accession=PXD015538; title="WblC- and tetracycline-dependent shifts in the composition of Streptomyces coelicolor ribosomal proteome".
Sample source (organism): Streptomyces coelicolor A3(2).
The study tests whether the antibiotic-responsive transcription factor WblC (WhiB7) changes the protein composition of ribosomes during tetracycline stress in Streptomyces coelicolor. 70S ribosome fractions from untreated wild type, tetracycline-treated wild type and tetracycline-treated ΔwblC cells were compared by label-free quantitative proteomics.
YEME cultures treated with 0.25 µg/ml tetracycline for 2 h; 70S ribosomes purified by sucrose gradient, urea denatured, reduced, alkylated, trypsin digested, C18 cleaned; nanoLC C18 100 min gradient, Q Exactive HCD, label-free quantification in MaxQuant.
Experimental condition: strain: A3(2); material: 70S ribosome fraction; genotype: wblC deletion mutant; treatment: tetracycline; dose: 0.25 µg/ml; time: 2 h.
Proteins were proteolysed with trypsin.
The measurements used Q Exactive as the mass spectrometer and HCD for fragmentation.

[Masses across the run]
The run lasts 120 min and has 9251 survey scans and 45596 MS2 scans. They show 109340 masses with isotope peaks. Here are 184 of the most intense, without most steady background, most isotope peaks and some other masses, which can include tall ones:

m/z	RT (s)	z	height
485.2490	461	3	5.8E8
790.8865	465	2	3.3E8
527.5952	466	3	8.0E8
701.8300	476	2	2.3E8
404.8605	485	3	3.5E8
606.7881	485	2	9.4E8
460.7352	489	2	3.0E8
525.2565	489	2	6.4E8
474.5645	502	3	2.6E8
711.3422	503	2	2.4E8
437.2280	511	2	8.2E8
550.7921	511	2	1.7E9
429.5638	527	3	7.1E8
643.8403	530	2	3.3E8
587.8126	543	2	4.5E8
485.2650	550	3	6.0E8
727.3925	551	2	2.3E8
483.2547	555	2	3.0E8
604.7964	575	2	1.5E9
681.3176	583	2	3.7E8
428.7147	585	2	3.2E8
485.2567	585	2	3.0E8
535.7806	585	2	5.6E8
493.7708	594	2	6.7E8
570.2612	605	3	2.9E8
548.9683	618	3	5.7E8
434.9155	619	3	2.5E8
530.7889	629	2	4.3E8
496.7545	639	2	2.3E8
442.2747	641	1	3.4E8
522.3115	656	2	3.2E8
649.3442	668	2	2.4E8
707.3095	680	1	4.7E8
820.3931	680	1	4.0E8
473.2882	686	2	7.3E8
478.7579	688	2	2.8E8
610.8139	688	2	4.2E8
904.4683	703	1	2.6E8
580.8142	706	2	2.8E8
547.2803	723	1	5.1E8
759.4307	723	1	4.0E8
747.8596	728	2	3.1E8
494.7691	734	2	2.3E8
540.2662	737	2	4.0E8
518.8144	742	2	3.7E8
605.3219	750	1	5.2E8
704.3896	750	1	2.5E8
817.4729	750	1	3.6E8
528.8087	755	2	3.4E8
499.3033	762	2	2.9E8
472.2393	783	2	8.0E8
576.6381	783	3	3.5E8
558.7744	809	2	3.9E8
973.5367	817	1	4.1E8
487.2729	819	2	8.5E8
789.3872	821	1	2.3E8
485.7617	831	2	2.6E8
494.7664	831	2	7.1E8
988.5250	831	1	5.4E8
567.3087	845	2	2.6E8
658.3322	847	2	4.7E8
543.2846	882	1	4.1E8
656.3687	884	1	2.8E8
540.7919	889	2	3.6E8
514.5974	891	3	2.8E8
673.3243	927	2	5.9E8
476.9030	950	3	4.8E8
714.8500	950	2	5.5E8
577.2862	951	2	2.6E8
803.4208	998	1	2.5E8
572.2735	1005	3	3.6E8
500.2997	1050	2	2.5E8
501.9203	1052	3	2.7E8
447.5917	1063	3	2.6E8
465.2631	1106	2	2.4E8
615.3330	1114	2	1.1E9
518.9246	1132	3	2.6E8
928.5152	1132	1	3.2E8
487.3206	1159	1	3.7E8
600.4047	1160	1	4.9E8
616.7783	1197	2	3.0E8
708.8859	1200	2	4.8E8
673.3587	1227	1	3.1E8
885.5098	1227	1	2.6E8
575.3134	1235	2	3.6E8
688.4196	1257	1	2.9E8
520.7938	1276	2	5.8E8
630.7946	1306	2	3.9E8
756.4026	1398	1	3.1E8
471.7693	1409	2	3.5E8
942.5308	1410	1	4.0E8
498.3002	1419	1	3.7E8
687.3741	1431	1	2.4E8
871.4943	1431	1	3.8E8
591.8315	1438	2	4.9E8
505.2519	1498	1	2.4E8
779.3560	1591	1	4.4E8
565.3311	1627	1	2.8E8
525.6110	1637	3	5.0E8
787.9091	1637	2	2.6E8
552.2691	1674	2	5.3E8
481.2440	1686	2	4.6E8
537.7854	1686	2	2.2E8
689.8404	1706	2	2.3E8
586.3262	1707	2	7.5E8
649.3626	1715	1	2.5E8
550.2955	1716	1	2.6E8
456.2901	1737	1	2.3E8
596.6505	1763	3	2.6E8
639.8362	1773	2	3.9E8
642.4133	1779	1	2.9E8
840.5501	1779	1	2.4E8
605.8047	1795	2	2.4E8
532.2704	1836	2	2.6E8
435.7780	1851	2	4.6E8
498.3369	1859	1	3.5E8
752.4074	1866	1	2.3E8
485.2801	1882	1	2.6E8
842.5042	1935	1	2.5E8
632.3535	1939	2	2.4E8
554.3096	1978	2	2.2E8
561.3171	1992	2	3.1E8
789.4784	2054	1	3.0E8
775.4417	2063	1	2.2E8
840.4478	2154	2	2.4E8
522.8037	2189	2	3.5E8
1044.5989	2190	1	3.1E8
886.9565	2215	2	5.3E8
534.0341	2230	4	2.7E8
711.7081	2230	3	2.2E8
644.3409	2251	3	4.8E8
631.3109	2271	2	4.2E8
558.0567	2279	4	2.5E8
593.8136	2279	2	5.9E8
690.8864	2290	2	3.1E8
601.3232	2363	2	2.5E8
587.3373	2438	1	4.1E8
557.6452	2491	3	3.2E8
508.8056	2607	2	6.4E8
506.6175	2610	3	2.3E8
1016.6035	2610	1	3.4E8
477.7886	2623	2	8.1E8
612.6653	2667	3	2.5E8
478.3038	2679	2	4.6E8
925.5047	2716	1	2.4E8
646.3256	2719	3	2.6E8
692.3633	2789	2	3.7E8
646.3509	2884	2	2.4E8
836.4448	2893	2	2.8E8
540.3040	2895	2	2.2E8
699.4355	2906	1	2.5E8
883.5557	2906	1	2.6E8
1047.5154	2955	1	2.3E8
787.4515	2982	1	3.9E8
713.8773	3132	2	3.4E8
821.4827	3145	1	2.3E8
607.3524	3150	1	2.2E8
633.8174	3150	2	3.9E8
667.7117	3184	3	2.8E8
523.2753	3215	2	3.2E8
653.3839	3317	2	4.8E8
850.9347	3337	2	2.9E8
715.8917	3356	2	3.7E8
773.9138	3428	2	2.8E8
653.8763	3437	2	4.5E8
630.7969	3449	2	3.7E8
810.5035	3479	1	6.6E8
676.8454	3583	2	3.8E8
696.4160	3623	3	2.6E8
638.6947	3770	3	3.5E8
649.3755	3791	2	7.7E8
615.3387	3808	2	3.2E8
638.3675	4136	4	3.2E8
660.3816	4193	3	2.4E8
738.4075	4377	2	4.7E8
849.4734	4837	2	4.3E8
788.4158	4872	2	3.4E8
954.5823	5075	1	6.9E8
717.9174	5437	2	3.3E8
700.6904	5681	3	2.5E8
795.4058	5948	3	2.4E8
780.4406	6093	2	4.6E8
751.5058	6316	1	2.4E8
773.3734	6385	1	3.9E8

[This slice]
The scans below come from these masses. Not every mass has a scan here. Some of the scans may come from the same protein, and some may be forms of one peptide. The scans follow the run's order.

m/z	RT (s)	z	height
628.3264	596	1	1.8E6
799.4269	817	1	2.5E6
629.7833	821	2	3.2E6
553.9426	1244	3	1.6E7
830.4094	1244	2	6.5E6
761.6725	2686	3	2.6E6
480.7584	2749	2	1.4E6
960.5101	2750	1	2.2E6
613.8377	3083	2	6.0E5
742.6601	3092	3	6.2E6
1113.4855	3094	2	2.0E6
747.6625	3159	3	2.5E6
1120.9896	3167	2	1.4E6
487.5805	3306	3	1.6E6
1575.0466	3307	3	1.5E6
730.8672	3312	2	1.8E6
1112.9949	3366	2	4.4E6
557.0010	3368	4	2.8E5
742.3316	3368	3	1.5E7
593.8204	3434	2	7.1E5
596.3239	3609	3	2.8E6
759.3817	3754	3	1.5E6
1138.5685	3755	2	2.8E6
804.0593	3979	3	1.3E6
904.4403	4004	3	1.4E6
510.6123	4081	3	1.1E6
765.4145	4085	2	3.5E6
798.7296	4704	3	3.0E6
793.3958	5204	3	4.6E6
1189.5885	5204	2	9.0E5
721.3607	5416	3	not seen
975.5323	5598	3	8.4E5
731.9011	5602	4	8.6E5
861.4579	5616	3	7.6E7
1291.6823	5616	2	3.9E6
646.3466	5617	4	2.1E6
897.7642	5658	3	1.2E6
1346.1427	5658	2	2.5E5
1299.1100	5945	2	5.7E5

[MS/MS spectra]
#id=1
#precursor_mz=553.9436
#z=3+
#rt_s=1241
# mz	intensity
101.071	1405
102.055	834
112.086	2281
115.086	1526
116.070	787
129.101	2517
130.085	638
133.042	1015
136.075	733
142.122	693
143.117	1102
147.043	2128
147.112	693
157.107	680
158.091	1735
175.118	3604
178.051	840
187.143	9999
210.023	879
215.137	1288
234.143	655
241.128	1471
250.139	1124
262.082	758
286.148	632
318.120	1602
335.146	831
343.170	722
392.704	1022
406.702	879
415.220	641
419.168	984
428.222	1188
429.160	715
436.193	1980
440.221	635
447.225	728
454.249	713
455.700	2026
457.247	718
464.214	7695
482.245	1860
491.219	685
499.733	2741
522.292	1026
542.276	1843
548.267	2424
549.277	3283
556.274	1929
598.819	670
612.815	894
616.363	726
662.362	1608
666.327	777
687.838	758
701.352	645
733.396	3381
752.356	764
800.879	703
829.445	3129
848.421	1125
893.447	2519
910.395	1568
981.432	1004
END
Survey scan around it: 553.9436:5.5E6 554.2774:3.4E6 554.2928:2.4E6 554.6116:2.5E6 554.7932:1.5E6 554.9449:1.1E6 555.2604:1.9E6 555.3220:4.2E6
Best match: REGRPSEDAILTC(+57.02)R
Confidence: secure
Interpreted peaks:
187.143	LT-CO internal
464.214	b8^2
175.118	y1
733.396	y6
549.277	y4
499.733	b9^2
548.267	prec-NH3^3
112.086	immonium R-NH3
455.700	b8-NH3^2
436.193	y3
556.274	b10^2
482.245	b4-NH3
158.091	y1-NH3
662.362	y5
318.120	y2-NH3
910.395	b8-NH3
215.137	LT internal
848.421	y7
250.139	b4^2
133.042	immonium C(cam)
981.432	b9-NH3
419.168	y3-NH3
612.815	b11^2
406.702	b7^2
102.055	immonium E
335.146	y2
666.327	b6-NH3
752.356	y13^2
262.082	TC(+57.02) internal
687.838	y12^2
343.170	b3
429.160	PSED internal
491.219	b9-NH3^2
157.107	y1-H2O
440.221	EGRP internal
286.148	b2

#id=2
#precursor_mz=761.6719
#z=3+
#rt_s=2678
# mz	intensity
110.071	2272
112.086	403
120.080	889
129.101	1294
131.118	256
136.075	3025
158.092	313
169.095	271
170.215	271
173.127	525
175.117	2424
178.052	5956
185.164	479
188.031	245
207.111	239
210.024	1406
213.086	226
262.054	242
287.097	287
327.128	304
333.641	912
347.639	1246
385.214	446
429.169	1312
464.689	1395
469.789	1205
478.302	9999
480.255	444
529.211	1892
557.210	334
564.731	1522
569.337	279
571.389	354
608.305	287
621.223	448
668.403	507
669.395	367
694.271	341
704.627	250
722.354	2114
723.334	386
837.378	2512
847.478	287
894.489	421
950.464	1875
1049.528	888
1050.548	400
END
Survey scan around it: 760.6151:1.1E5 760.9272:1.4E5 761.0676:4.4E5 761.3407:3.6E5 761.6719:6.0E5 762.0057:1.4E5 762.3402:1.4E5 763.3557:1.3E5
Best match: (+42.01)-M(+15.99)ENETHYAEAVIDNGAFGTR
Confidence: probable
Interpreted peaks:
136.075	immonium Y
837.378	y8
175.117	y1
110.071	immonium H
722.354	y7
950.464	y9
120.080	immonium F
1049.528	y10
480.255	y4
112.086	immonium R-NH3
158.092	y1-NH3
287.097	DNG internal
608.305	y6

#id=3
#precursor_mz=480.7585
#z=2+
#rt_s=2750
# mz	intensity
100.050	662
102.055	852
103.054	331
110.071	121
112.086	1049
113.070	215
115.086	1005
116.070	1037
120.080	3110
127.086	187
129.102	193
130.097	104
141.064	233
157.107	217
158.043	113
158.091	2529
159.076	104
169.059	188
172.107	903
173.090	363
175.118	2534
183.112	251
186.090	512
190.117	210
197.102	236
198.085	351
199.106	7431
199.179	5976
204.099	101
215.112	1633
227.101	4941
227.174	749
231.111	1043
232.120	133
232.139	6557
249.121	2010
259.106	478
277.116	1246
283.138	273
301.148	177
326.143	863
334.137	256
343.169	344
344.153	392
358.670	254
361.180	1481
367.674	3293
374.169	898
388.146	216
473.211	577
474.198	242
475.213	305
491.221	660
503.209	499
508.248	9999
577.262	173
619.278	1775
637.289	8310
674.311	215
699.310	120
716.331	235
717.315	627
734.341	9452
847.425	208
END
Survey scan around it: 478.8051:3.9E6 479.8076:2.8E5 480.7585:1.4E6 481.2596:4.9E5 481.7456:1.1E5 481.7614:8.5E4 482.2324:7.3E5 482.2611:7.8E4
Best match: LLPEFEGR
Confidence: secure
Interpreted peaks:
508.248	y4
734.341	y6
637.289	y5
199.106	PE-CO internal
232.139	y2
199.179	a2
227.101	PE internal
367.674	y6^2
120.080	immonium F
175.118	y1
158.091	y1-NH3
249.121	EF-CO internal
619.278	y5-H2O
215.112	y2-NH3
361.180	y3
277.116	EF internal
112.086	immonium R-NH3
374.169	PEF internal
102.055	immonium E
227.174	b2
491.221	y4-NH3
717.315	y6-NH3
503.209	PEFE internal
259.106	EF-H2O internal
344.153	y3-NH3
343.169	y3-H2O
334.137	FEG internal
358.670	y6-H2O^2
716.331	y6-H2O
157.107	y1-H2O
847.425	y7

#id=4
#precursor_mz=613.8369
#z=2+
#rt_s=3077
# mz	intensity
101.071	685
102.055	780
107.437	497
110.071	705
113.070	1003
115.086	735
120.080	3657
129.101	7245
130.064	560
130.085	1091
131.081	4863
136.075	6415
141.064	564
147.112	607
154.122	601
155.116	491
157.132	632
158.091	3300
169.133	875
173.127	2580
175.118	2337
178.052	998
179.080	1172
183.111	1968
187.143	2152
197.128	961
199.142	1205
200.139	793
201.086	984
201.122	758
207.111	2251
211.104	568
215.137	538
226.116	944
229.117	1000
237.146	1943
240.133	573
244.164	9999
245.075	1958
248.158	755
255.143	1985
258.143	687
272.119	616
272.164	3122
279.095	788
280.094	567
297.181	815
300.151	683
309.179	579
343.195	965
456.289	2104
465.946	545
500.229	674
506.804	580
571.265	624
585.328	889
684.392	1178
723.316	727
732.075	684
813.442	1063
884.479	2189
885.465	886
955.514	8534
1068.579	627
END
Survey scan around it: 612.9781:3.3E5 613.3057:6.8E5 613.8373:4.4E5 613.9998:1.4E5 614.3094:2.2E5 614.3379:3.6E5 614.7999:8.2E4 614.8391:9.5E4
Best match: (+57.02)-TLAAEVEAIPR
Confidence: favoured
Interpreted peaks:
244.164	a2
955.514	b9
131.081	a1
158.091	y1-NH3
272.164	b2
175.118	y1
884.479	y8
456.289	y4
255.143	y2-NH3
684.392	y6
813.442	y7
229.117	EV internal
201.086	AE internal
343.195	b3
585.328	y5
102.055	immonium E
201.122	EV-CO internal
300.151	AEV internal
1068.579	y10
272.119	AAE internal

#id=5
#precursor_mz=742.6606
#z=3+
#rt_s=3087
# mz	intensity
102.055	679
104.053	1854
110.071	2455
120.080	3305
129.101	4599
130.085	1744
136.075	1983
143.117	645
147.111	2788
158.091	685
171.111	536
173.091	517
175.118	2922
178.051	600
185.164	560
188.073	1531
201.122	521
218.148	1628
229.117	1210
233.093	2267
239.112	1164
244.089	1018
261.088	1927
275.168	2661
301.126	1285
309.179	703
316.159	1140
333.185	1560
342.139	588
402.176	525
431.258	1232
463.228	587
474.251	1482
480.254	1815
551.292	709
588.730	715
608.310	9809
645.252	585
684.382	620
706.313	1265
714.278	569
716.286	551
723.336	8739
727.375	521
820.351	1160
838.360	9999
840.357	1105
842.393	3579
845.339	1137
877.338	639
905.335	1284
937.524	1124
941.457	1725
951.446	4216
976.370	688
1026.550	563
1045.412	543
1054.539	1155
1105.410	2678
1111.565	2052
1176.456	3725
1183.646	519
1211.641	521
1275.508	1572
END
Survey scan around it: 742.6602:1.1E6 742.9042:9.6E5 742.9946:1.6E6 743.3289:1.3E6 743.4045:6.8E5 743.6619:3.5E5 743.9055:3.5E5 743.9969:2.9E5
Against scan 2, this peptide measures about 57.03 Da lighter. The peaks in common include that scan's y1, y4 and y6.
Best match: MENETHYAEAVIDN(+0.98)GAFGTR
Confidence: secure
Interpreted peaks:
838.360	y8
608.310	y6
723.336	y7
951.446	y9
1176.456	b10
120.080	immonium F
175.118	y1
1105.410	b9
110.071	immonium H
233.093	a2
136.075	immonium Y
261.088	b2
104.053	immonium M
480.254	y4
1275.508	b11
333.185	y3
301.126	HY internal
905.335	b7
706.313	y7-NH3
229.117	ID internal
239.112	TH internal
820.351	y8-H2O
316.159	y3-NH3
244.089	EN internal
588.730	b10^2
551.292	y5
976.370	b8
158.091	y1-NH3
102.055	immonium E
143.117	AV-CO internal
877.338	a7
463.228	y4-NH3
171.111	AV internal
402.176	THY internal
201.122	ID-CO internal

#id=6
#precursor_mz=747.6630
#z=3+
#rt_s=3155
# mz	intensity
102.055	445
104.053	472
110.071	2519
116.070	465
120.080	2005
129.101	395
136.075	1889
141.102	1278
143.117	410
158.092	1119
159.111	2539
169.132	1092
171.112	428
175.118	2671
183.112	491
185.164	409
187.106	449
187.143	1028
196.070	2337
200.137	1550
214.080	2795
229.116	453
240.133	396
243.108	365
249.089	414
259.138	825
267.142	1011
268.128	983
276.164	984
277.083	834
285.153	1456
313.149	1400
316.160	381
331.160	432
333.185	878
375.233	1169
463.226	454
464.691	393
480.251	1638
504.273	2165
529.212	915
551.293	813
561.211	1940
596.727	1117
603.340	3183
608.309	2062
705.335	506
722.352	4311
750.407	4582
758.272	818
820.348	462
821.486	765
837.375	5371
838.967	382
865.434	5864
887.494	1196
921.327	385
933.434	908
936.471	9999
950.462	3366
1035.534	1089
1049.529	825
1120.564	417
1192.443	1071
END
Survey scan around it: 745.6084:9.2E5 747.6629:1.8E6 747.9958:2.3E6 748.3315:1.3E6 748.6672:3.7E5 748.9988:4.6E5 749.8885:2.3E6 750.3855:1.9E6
Against scan 2, this peptide measures about 42.03 Da lighter. The peaks in common include that scan's y1, y4, y6, y7, y8, y9 and y10.
Best match: M(+15.99)ENETHYAEAVIDNGAFGTR
Confidence: secure
Interpreted peaks:
837.375	y8
722.352	y7
950.462	y9
175.118	y1
110.071	immonium H
608.309	y6
120.080	immonium F
561.211	b9^2
136.075	immonium Y
480.251	y4
158.092	y1-NH3
596.727	b10^2
1192.443	b10
267.142	y5-H2O^2
276.164	y2
933.434	y9-NH3
333.185	y3
277.083	b2
259.138	y2-NH3
1049.529	y10
758.272	b6
551.293	y5
104.053	immonium M
820.348	y8-NH3
463.226	y4-NH3
229.116	ID internal
102.055	immonium E
171.112	AV internal
1120.564	y11
249.089	a2
143.117	AV-CO internal
921.327	b7
316.160	y3-NH3
243.108	NGA internal

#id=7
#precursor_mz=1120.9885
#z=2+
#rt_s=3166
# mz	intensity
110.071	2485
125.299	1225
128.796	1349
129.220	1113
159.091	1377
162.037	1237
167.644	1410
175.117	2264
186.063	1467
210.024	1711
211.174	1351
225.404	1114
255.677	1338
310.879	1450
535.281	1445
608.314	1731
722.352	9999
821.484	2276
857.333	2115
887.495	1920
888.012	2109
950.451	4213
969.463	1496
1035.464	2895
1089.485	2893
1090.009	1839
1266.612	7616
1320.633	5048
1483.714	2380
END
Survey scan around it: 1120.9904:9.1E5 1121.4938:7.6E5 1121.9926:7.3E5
The same neutral mass as scan 6, at another charge and at about the same time. The peaks in common include scan 6's y1, y6, y7 and y9.
Best match: M(+15.99)ENETHYAEAVIDNGAFGTR
Confidence: probable
Interpreted peaks:
722.352	y7
1320.633	y13
950.451	y9
110.071	immonium H
1483.714	y14
175.117	y1
857.333	b7-CH4SO
608.314	y6

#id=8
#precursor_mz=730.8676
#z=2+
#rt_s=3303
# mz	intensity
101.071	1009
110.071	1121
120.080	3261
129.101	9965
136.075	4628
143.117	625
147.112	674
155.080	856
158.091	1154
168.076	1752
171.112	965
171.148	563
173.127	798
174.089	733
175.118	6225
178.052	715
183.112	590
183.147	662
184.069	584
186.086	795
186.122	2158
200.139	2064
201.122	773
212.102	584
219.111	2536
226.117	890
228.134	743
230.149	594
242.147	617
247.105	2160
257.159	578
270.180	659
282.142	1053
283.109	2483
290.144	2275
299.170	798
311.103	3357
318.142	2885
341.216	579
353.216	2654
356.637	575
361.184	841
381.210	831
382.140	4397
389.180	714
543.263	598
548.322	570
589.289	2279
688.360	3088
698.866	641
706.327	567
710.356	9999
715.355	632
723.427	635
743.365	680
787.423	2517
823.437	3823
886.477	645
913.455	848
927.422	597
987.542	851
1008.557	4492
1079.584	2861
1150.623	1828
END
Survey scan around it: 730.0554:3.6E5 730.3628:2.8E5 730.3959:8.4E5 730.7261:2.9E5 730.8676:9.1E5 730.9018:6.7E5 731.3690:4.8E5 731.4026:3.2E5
Best match: M(+15.99)YAAGKIPGSFFR
Confidence: secure
Interpreted peaks:
710.356	y6
175.118	y1
136.075	immonium Y
1008.557	y9
382.140	b3
823.437	y7
311.103	b2
120.080	immonium F
318.142	b3-CH4SO
1079.584	y10
283.109	a2
247.105	b2-CH4SO
186.122	GK internal
1150.623	y11
158.091	y1-NH3
155.080	PG internal
389.180	b4-CH4SO
698.866	prec-CH4SO^2
257.159	AGK internal

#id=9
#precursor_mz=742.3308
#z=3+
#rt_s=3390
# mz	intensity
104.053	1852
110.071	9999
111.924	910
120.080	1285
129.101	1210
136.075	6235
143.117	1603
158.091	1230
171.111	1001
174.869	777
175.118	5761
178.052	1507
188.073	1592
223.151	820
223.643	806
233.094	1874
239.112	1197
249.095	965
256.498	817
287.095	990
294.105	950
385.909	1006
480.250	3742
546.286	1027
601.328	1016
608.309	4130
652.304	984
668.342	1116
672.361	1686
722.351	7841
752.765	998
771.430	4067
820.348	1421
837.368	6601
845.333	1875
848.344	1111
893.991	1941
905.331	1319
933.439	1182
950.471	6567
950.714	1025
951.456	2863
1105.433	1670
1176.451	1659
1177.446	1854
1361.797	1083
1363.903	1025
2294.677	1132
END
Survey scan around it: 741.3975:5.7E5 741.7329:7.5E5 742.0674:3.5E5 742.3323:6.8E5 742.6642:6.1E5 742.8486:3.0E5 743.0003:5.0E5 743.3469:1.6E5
Relative to scan 5, this peptide measures about 0.99 Da lighter. The peaks in common include that scan's b7, b9, b10, y1, y4 and y6. Shifted by that mass: scan 5's y7 to 722.351, y8 to 837.368, y9 to 950.471.
Best match: MENETHYAEAVIDNGAFGTR
Confidence: probable
Interpreted peaks:
110.071	immonium H
722.351	y7
837.368	y8
950.471	y9
136.075	immonium Y
175.118	y1
608.309	y6
480.250	y4
233.094	a2
1177.446	b10 13C
104.053	immonium M
1105.433	b9
1176.451	b10
143.117	AV-CO internal
820.348	y8-NH3
905.331	b7
120.080	immonium F
158.091	y1-NH3
239.112	TH internal
933.439	y9-NH3
171.111	AV internal
287.095	DNG internal
652.304	y13-NH3^2

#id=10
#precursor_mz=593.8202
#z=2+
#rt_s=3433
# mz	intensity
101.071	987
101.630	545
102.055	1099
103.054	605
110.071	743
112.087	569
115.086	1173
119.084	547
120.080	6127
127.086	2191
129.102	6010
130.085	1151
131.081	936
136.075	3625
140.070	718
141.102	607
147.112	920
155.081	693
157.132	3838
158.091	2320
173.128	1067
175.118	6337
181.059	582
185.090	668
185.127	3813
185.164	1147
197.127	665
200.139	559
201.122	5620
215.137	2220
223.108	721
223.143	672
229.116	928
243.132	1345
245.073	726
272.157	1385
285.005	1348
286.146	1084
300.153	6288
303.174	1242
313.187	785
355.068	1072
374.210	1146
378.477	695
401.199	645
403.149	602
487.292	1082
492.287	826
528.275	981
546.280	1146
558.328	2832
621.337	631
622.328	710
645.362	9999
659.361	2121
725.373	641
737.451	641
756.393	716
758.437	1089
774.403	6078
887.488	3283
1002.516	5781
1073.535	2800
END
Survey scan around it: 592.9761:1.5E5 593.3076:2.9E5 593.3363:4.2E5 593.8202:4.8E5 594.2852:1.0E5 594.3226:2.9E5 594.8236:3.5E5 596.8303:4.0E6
Best match: IADLESALAGAR
Confidence: secure
Interpreted peaks:
645.362	y7
175.118	y1
300.153	b3
774.403	y8
1002.516	y10
201.122	DL-CO internal
157.132	a2
185.127	b2
887.488	y9
558.328	y6
1073.535	y11
158.091	y1-NH3
215.137	LE-CO internal
272.157	a3
243.132	LE internal
303.174	y3
374.210	y4
102.055	immonium E
286.146	y3-NH3
487.292	y5
528.275	y11-H2O^2
229.116	DL internal
756.393	y8-H2O
401.199	LESA internal
112.087	immonium R-NH3

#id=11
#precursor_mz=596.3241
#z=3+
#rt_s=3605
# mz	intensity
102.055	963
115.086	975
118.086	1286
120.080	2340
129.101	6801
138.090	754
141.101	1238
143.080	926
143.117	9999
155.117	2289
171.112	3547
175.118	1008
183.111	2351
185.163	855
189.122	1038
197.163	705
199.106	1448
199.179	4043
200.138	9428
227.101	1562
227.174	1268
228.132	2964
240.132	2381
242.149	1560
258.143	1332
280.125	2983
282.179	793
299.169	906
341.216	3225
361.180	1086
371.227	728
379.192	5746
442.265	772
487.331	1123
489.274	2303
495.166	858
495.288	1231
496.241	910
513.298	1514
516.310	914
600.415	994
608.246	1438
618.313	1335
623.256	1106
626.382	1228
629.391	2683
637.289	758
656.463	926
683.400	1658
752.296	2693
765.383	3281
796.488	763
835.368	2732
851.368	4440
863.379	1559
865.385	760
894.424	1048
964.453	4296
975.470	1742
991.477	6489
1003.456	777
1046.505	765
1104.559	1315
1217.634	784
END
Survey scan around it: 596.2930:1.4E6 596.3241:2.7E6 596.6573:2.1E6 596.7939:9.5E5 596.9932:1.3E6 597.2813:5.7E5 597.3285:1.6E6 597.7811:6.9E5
Best match: GLAAEKLLPEFEGREK
Confidence: secure
Interpreted peaks:
143.117	a2
129.101	y1-H2O
991.477	y8
171.112	b2
765.383	y6
120.080	immonium F
489.274	y4
683.400	b7
242.149	b3
618.313	y5
258.143	y2-H2O
1104.559	y9
894.424	y7
102.055	immonium E
496.241	y8^2
1217.634	y10
442.265	AEKL internal
796.488	b8
371.227	EKL internal

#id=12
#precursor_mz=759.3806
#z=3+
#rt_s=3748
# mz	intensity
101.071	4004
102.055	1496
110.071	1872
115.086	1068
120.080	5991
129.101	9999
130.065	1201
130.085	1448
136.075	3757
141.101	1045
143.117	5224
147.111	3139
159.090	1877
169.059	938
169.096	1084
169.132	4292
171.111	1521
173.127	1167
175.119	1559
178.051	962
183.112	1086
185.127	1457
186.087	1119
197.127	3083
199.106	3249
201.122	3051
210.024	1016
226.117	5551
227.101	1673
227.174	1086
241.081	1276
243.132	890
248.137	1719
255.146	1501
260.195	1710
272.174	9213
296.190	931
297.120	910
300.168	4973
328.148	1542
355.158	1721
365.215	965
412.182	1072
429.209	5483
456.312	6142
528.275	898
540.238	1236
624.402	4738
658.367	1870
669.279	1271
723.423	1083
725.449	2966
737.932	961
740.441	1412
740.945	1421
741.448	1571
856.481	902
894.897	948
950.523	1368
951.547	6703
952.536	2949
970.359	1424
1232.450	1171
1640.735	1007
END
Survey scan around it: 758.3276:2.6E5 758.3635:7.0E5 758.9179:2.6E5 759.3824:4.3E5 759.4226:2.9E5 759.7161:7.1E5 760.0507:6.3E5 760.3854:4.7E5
Best match: WIEVPQEGQEEPETPAPVLK
Confidence: probable
Interpreted peaks:
129.101	y1-H2O
272.174	a2
951.547	y9
456.312	y4
429.209	b3
300.168	b2
624.402	y6
101.071	immonium Q
147.111	y1
725.449	y7
159.090	immonium W
355.158	PQE internal
260.195	y2
328.148	PET internal
102.055	immonium E
130.085	y1-NH3
669.279	PQEGQE internal
540.238	PQEGQ internal
412.182	PQEG internal
365.215	PAPV internal
528.275	b4

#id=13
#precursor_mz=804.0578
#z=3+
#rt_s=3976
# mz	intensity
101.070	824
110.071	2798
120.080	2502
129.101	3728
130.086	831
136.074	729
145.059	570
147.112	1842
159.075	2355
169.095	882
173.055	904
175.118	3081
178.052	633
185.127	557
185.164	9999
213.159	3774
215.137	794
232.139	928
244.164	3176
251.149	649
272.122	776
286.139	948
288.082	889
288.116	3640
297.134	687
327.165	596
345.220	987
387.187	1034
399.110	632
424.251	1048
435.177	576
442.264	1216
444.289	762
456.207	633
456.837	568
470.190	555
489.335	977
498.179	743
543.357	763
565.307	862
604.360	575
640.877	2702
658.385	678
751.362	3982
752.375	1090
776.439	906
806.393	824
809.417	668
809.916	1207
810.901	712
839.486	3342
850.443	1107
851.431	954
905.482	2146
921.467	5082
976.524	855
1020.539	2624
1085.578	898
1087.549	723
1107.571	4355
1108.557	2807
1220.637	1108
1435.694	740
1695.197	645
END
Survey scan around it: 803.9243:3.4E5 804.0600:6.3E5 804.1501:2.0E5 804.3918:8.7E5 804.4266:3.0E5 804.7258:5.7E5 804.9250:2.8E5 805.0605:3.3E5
Best match: VLEDGDVAIM(+15.99)M(+15.99)VEAEATDKTIK
Confidence: probable
Interpreted peaks:
185.164	a2
213.159	b2
129.101	y1-H2O
905.482	y8
147.112	y1
489.335	y4
286.139	DVA internal
776.439	y7
288.082	DGD internal
976.524	y9
130.086	y1-NH3
806.393	y14^2
272.122	GDV internal
1087.549	y10-H2O
604.360	y5
Further peaks fit a co-eluting peptide: TGEVLSVAVGEGYLGR (2+), giving b2 159.075, y1 175.118, y2 232.139, b3 288.116, y3 345.220, y5 565.307, y7 751.362, y9 921.467, y10 1020.539, y11 1107.571

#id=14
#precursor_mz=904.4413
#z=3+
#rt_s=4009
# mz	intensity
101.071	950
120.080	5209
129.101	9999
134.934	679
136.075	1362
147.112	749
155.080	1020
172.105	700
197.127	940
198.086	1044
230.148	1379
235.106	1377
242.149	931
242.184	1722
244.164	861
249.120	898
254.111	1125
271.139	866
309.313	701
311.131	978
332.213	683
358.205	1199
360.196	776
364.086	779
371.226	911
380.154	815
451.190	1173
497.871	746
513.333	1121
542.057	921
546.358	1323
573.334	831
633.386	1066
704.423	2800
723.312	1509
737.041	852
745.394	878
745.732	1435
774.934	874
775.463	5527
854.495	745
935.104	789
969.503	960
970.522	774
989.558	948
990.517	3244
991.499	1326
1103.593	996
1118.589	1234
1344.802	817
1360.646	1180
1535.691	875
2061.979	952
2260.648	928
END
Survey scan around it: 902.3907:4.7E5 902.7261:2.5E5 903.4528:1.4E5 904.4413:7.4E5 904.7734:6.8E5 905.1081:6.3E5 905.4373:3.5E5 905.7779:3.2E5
Best match: QAAGSAVAYLDDDTMVLSATSASKNPK
Confidence: probable
Interpreted peaks:
129.101	y1-H2O
990.517	y10
136.075	immonium Y
358.205	y3
254.111	b3-NH3
1103.593	y11
311.131	b4-NH3
101.071	a1
271.139	b3
244.164	y2
573.334	y5
147.112	y1
172.105	a2

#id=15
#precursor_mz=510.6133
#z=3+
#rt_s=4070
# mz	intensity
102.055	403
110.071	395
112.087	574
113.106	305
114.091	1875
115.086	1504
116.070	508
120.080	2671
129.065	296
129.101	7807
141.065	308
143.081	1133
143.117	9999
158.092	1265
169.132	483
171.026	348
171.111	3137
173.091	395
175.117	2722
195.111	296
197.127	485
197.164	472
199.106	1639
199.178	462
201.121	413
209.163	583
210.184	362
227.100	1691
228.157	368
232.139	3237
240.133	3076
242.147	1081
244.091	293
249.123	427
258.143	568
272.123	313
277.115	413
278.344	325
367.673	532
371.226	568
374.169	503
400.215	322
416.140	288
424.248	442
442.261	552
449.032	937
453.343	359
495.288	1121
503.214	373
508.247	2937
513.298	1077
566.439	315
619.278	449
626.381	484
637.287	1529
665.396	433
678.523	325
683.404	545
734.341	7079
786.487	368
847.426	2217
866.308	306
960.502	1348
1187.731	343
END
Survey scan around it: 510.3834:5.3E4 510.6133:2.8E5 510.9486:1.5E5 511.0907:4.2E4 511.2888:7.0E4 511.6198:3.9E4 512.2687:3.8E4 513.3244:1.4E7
Compared with scan 11, the neutral mass is about 257.13 Da lighter. The peaks in common include scan 11's b2, b3 and b7. Shifted by that mass, divided by the ion's charge: that scan's y4 to 232.139 (y2 here), y6 to 508.247 (y4 here), y7 to 637.287 (y5 here), y8 to 734.341 (y6 here), y8^2 to 367.673 (y6^2 here).
Best match: GLAAEKLLPEFEGR
Confidence: secure
Interpreted peaks:
143.117	a2
734.341	y6
232.139	y2
171.111	b2
240.133	EK-H2O internal
508.247	y4
175.117	y1
120.080	immonium F
847.426	y7
227.100	PE internal
199.106	PE-CO internal
637.287	y5
115.086	AA-CO internal
960.502	y8
158.092	y1-NH3
143.081	AA internal
242.147	b3
112.087	immonium R-NH3
258.143	EK internal
371.226	EKL internal
442.261	AEKL internal
683.404	b7
367.673	y6^2
374.169	PEF internal
619.278	y5-H2O
665.396	b7-H2O
249.123	EF-CO internal
277.115	EF internal
102.055	immonium E
400.215	AAEK internal
272.123	AAE internal

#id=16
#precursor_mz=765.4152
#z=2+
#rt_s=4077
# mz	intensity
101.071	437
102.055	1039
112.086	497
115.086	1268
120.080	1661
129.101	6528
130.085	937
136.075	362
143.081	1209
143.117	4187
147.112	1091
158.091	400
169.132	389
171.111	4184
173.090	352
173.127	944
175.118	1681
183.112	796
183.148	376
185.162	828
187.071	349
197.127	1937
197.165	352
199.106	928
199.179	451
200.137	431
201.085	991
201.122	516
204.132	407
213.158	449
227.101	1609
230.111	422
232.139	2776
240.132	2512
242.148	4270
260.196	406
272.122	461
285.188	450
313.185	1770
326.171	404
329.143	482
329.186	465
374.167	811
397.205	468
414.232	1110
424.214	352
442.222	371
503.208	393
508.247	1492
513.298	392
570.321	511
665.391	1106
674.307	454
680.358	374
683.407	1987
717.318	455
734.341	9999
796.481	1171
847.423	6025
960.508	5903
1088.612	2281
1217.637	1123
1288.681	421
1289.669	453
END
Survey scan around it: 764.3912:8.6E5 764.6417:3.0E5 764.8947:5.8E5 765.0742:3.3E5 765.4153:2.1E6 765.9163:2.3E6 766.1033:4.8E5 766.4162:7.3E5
The same neutral mass as scan 15, in a different charge state and at about the same time. The peaks in common include that scan's b3, b7, y1, y2, y4, y6, y7 and y8.
Best match: GLAAEKLLPEFEGR
Confidence: secure
Interpreted peaks:
734.341	y6
847.423	y7
960.508	y8
242.148	b3
143.117	a2
171.111	b2
232.139	y2
1088.612	y9
683.407	b7
313.185	b4
175.118	y1
120.080	immonium F
227.101	PE internal
508.247	y4
115.086	AA-CO internal
143.081	AA internal
796.481	b8
1217.637	y10
414.232	a5
665.391	b7-H2O
102.055	immonium E
201.085	AE internal
199.106	PE-CO internal
374.167	PEF internal
570.321	b6
112.086	immonium R-NH3
272.122	AAE internal
717.318	y6-NH3
285.188	a4
1288.681	y11
158.091	y1-NH3
503.208	PEFE internal
680.358	y12^2
442.222	b5
173.090	AE-CO internal
424.214	y7^2
187.071	EG internal

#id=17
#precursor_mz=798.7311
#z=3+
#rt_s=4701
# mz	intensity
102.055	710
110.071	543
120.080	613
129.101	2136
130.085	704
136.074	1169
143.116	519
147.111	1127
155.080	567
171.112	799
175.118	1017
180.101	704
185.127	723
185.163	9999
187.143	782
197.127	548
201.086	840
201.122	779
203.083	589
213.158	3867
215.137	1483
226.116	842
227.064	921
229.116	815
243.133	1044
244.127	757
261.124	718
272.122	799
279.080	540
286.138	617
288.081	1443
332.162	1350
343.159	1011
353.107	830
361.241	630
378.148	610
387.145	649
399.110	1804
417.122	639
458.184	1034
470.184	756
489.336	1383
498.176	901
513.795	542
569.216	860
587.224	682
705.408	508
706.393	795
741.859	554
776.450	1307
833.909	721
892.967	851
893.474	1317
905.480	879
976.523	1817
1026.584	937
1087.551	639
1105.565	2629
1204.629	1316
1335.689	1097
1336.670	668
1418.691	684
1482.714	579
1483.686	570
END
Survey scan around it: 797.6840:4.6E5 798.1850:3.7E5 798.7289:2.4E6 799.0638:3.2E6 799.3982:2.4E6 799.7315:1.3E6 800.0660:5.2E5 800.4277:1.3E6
Relative to scan 13, this peptide measures about 15.98 Da lighter. The peaks in common include that scan's b2, y1, y4, y7, y8 and y9.
Best match: VLEDGDVAIM(+15.99)MVEAEATDKTIK
Confidence: favoured
Next best: VLEDGDVAIMM(+15.99)VEAEATDKTIK, outside chance
Localization is not certain.
Interpreted peaks under the best match:
185.163	a2
213.158	b2
1105.565	y10
129.101	y1-H2O
976.523	y9
215.137	TI internal
288.081	DGD internal
489.336	y4
332.162	AIM(+15.99) internal
1204.629	y11
776.450	y7
147.111	y1
1335.689	y12
243.133	LE internal
343.159	GDVA internal
905.480	y8
201.086	EA internal
229.116	VE internal
171.112	VA internal
272.122	GDV internal
187.143	TI-CO internal
201.122	VE-CO internal
244.127	DK internal
185.127	AI internal
833.909	y15^2
261.124	IM(+15.99) internal
102.055	immonium E
130.085	y1-NH3
387.145	DGDV internal
417.122	EDGD internal
1087.551	y10-H2O
361.241	y3
286.138	DVA internal
378.148	M(+15.99)MV internal
1482.714	y13
741.859	y13^2
197.127	TI-H2O internal
279.080	M(+15.99)M internal
143.116	VA-CO internal
705.408	y6

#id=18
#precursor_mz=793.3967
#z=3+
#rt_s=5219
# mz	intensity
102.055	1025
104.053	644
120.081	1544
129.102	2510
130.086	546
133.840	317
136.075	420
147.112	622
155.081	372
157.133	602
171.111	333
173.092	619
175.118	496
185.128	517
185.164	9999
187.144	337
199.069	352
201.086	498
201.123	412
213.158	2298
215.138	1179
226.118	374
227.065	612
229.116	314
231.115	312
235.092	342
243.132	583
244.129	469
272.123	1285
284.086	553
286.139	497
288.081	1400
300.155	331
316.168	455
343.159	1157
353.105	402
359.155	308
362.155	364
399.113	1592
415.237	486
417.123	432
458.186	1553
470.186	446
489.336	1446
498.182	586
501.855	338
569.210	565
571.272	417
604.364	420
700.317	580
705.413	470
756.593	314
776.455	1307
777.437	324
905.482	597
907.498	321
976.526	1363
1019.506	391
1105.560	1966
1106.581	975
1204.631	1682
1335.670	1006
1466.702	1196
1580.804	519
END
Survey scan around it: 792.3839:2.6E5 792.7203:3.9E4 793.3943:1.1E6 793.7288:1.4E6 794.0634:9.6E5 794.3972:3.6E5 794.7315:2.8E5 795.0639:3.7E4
Against scan 13, this peptide measures about 31.98 Da lighter. Shared peaks include that scan's b2, y1, y4, y5, y7, y8 and y9.
Best match: VLEDGDVAIMMVEAEATDKTIK
Confidence: secure
Interpreted peaks:
185.164	a2
129.102	y1-H2O
213.158	b2
1105.560	y10
1204.631	y11
489.336	y4
288.081	DGD internal
976.526	y9
776.455	y7
272.123	GDV internal
1466.702	y13
215.138	TI internal
343.159	GDVA internal
102.055	immonium E
1335.670	y12
104.053	immonium M
147.112	y1
173.092	AT internal
157.133	AI-CO internal
905.482	y8
243.132	LE internal
130.086	y1-NH3
185.128	AI internal
201.086	EA internal
286.139	DVA internal
415.237	VAIM internal
705.413	y6
244.129	DK internal
316.168	AIM internal
417.123	EDGD internal
604.364	y5
201.123	VE-CO internal
155.081	AT-H2O internal
362.155	MMV internal
187.144	TI-CO internal
171.111	VA internal
300.155	VEA internal
229.116	VE internal
231.115	MV internal

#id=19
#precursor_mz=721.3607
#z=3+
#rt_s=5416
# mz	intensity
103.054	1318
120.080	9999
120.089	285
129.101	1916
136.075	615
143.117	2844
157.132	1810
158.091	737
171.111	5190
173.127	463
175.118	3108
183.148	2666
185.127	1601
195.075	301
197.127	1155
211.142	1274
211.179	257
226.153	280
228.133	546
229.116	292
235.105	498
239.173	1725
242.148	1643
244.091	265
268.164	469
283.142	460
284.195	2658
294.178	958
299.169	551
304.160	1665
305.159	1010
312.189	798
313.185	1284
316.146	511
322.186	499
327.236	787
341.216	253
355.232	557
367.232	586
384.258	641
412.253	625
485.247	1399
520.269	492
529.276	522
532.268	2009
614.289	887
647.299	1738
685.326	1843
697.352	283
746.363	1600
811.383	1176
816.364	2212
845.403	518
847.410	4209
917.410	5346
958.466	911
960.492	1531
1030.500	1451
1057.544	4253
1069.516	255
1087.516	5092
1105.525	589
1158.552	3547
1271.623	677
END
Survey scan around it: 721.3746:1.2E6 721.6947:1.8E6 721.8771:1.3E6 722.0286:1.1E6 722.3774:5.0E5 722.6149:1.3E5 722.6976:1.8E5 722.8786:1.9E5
Best match: NPKDQLDFFPLTVDVEER
Confidence: secure
Interpreted peaks:
120.080	immonium F
1087.516	b9-H2O
1057.544	y9
847.410	y7
175.118	y1
183.148	PL-CO internal
532.268	y4
647.299	y5
304.160	y2
242.148	QL internal
746.363	y6
960.492	y8
211.142	PL internal
811.383	b7
294.178	PLT-H2O internal
312.189	PLT internal
158.091	y1-NH3
1105.525	b9
529.276	y9^2
316.146	TVD internal
322.186	b3-H2O
520.269	y9-H2O^2
283.142	b5-H2O^2
195.075	b2-NH3
229.116	LD internal
697.352	PKDQLD internal
226.153	PK internal
244.091	DQ internal

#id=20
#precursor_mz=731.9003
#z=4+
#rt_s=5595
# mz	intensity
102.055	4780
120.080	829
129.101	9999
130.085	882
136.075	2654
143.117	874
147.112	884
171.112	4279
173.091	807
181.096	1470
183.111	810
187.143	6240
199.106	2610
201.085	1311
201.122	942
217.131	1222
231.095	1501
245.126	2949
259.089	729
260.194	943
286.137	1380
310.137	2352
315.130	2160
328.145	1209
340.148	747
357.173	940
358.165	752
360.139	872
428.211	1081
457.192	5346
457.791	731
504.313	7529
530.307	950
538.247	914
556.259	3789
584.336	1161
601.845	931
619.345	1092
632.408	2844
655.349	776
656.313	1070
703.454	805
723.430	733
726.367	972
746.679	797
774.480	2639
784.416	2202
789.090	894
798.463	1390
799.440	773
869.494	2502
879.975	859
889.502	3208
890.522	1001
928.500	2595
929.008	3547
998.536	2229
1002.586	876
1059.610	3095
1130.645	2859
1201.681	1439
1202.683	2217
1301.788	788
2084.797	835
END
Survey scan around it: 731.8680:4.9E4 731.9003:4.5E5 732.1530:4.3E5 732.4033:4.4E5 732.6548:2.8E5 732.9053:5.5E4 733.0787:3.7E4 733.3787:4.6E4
Best match: TIKLVEGGAEAPTEEVVAAGLDAAKPFIK
Confidence: secure
Interpreted peaks:
129.101	y1-H2O
504.313	y4
187.143	a2
457.192	PTEE internal
102.055	immonium E
556.259	PTEEV internal
929.008	y18^2 13C
889.502	y8
1059.610	y10
1130.645	y11
632.408	y5
774.480	y7
928.500	y18^2
869.494	b9
310.137	PTE-H2O internal
998.536	b10
1201.681	y12
798.463	b8
286.137	VEG internal
328.145	PTE internal
619.345	y18^3
530.307	y10^2
260.194	y2
357.173	AGLD internal
147.112	y1
130.085	y1-NH3
1002.586	y9
360.139	TEE internal
879.975	y17^2
120.080	immonium F
723.430	b7-H2O

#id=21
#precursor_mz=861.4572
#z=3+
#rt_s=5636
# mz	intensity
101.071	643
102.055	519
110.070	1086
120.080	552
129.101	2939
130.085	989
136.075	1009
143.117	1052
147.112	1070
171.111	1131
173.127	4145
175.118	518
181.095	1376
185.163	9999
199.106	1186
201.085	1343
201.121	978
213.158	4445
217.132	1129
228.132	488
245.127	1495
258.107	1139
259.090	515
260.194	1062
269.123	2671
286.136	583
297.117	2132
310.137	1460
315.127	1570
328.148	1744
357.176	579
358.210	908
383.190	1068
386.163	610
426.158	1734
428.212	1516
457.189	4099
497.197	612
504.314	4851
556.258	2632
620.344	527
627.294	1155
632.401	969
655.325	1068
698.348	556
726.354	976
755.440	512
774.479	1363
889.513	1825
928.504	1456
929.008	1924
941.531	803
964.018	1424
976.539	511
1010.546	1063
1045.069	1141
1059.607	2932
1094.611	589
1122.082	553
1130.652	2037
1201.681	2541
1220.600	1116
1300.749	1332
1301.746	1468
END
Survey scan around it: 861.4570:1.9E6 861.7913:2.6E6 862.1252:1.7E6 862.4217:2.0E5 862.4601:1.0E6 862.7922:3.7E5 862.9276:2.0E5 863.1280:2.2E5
Relative to scan 20, the neutral mass is about 342.22 Da lighter. Shared peaks include scan 20's y4, y5, y7, y8, y10, y11, y12 and y18^2.
Best match: LVEGGAEAPTEEVVAAGLDAAKPFIK
Confidence: secure
Interpreted peaks:
185.163	a2
504.314	y4
213.158	b2
457.189	PTEE internal
129.101	y1-H2O
1059.607	y10
556.258	PTEEV internal
1201.681	y12
1130.652	y11
929.008	y18^2 13C
889.513	y8
328.148	PTE internal
315.127	EGGA internal
1301.746	y13 13C
310.137	PTE-H2O internal
928.504	y18^2
964.018	y19^2
774.479	y7
1300.749	y13
258.107	GAE internal
147.112	y1
655.325	PTEEVV internal
260.194	y2
130.085	y1-NH3
632.401	y5
358.210	PFI internal
286.136	VEG internal
357.176	AGLD internal
120.080	immonium F
102.055	immonium E

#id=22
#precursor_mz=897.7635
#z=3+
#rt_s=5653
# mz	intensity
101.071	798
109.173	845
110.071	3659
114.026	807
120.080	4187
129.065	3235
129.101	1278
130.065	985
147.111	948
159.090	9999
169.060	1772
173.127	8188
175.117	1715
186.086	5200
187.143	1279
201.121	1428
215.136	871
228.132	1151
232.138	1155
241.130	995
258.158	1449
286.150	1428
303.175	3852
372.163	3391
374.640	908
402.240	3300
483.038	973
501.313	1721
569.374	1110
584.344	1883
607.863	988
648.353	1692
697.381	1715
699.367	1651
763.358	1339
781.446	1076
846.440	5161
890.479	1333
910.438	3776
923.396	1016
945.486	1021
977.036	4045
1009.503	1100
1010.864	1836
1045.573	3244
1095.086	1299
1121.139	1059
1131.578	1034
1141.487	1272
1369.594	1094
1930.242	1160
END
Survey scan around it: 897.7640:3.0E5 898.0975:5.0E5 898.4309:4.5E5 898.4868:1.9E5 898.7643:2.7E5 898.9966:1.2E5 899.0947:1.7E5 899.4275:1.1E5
Best match: GQWVAFPTHTELEDAVFDM(+15.99)VVAGR
Confidence: probable
Interpreted peaks:
159.090	immonium W
186.086	b2
846.440	y8-CH4SO
120.080	immonium F
303.175	y3
910.438	y8
110.071	immonium H
372.163	b3
402.240	y4
129.065	AG internal
584.344	y6-CH4SO
169.060	b2-NH3
501.313	y5
175.117	y1
648.353	y6
286.150	y3-NH3
232.138	y2
228.132	VAG internal
1009.503	y9
101.071	immonium Q

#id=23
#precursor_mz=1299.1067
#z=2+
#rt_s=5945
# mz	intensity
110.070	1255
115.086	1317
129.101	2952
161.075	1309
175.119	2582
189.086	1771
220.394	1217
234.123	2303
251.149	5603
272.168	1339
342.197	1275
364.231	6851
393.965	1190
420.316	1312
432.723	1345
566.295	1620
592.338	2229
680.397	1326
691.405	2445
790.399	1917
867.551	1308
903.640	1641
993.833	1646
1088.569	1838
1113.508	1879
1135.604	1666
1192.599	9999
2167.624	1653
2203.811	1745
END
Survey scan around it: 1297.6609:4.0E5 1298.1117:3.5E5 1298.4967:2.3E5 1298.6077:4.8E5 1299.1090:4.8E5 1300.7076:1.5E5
Best match: LHILDVMMEAIDTPDEMSPNAPR at M+2
Confidence: probable
Interpreted peaks:
364.231	b3
251.149	b2
175.119	y1
691.405	b6
592.338	b5
790.399	b14^2
1113.508	y10
272.168	y2
342.197	ILD internal
110.070	immonium H

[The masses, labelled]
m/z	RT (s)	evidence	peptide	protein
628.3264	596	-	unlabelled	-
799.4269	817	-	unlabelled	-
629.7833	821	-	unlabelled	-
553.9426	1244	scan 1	REGRPSEDAILTC(+57.02)R	pnp
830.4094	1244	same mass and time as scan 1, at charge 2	REGRPSEDAILTC(+57.02)R	pnp
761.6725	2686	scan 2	(+42.01)-M(+15.99)ENETHYAEAVIDNGAFGTR	pnp
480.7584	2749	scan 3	LLPEFEGR	pnp
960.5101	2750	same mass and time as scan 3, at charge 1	LLPEFEGR	pnp
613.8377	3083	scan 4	(+57.02)-TLAAEVEAIPR (uncertain)	pnp, if the peptide is right
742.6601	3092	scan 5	MENETHYAEAVIDN(+0.98)GAFGTR	pnp
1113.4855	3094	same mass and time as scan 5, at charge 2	MENETHYAEAVIDN(+0.98)GAFGTR	pnp
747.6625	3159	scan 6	M(+15.99)ENETHYAEAVIDNGAFGTR	pnp
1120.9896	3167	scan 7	M(+15.99)ENETHYAEAVIDNGAFGTR	pnp
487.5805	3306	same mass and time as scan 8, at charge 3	M(+15.99)YAAGKIPGSFFR	pnp
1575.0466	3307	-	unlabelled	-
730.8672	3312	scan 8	M(+15.99)YAAGKIPGSFFR	pnp
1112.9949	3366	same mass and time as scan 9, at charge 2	MENETHYAEAVIDNGAFGTR	pnp
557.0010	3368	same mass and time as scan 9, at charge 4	MENETHYAEAVIDNGAFGTR	pnp
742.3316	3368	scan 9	MENETHYAEAVIDNGAFGTR	pnp
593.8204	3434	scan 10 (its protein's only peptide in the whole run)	IADLESALAGAR	Secreted protein (Q9FBL6) (rests on one peptide)
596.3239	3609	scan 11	GLAAEKLLPEFEGREK	pnp
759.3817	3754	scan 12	WIEVPQEGQEEPETPAPVLK	Conserved hypothetical membrane protein (Q93J39)
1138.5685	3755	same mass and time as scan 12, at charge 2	WIEVPQEGQEEPETPAPVLK	Conserved hypothetical membrane protein (Q93J39)
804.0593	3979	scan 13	VLEDGDVAIM(+15.99)M(+15.99)VEAEATDKTIK	pnp
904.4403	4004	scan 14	QAAGSAVAYLDDDTMVLSATSASKNPK	pnp
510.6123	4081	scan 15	GLAAEKLLPEFEGR	pnp
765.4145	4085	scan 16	GLAAEKLLPEFEGR	pnp
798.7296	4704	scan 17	VLEDGDVAIM(+15.99)MVEAEATDKTIK (site uncertain)	pnp
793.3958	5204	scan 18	VLEDGDVAIMMVEAEATDKTIK	pnp
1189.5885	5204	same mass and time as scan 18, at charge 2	VLEDGDVAIMMVEAEATDKTIK	pnp
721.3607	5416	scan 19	NPKDQLDFFPLTVDVEER	pnp
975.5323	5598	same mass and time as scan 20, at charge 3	TIKLVEGGAEAPTEEVVAAGLDAAKPFIK	pnp
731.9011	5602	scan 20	TIKLVEGGAEAPTEEVVAAGLDAAKPFIK	pnp
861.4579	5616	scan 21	LVEGGAEAPTEEVVAAGLDAAKPFIK	pnp
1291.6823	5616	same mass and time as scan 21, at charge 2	LVEGGAEAPTEEVVAAGLDAAKPFIK	pnp
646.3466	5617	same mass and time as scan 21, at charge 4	LVEGGAEAPTEEVVAAGLDAAKPFIK	pnp
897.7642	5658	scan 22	GQWVAFPTHTELEDAVFDM(+15.99)VVAGR	pnp
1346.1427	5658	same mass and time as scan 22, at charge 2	GQWVAFPTHTELEDAVFDM(+15.99)VVAGR	pnp
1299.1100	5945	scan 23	LHILDVMMEAIDTPDEMSPNAPR at M+2	pnp

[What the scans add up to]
- Scans 1, 2, 3, 5, 6, 7, 8, 9, 11, 13, 14, 15, 16, 17, 18, 19, 20, 21, 22 and 23: 13 peptides of Polyribonucleotide nucleotidyltransferase (pnp, Q8CJQ6). These scans cover residues 1-20, 32-100, 166-237, 300-315 and 559-581 of its 739 residues. Scan 4 may belong here too.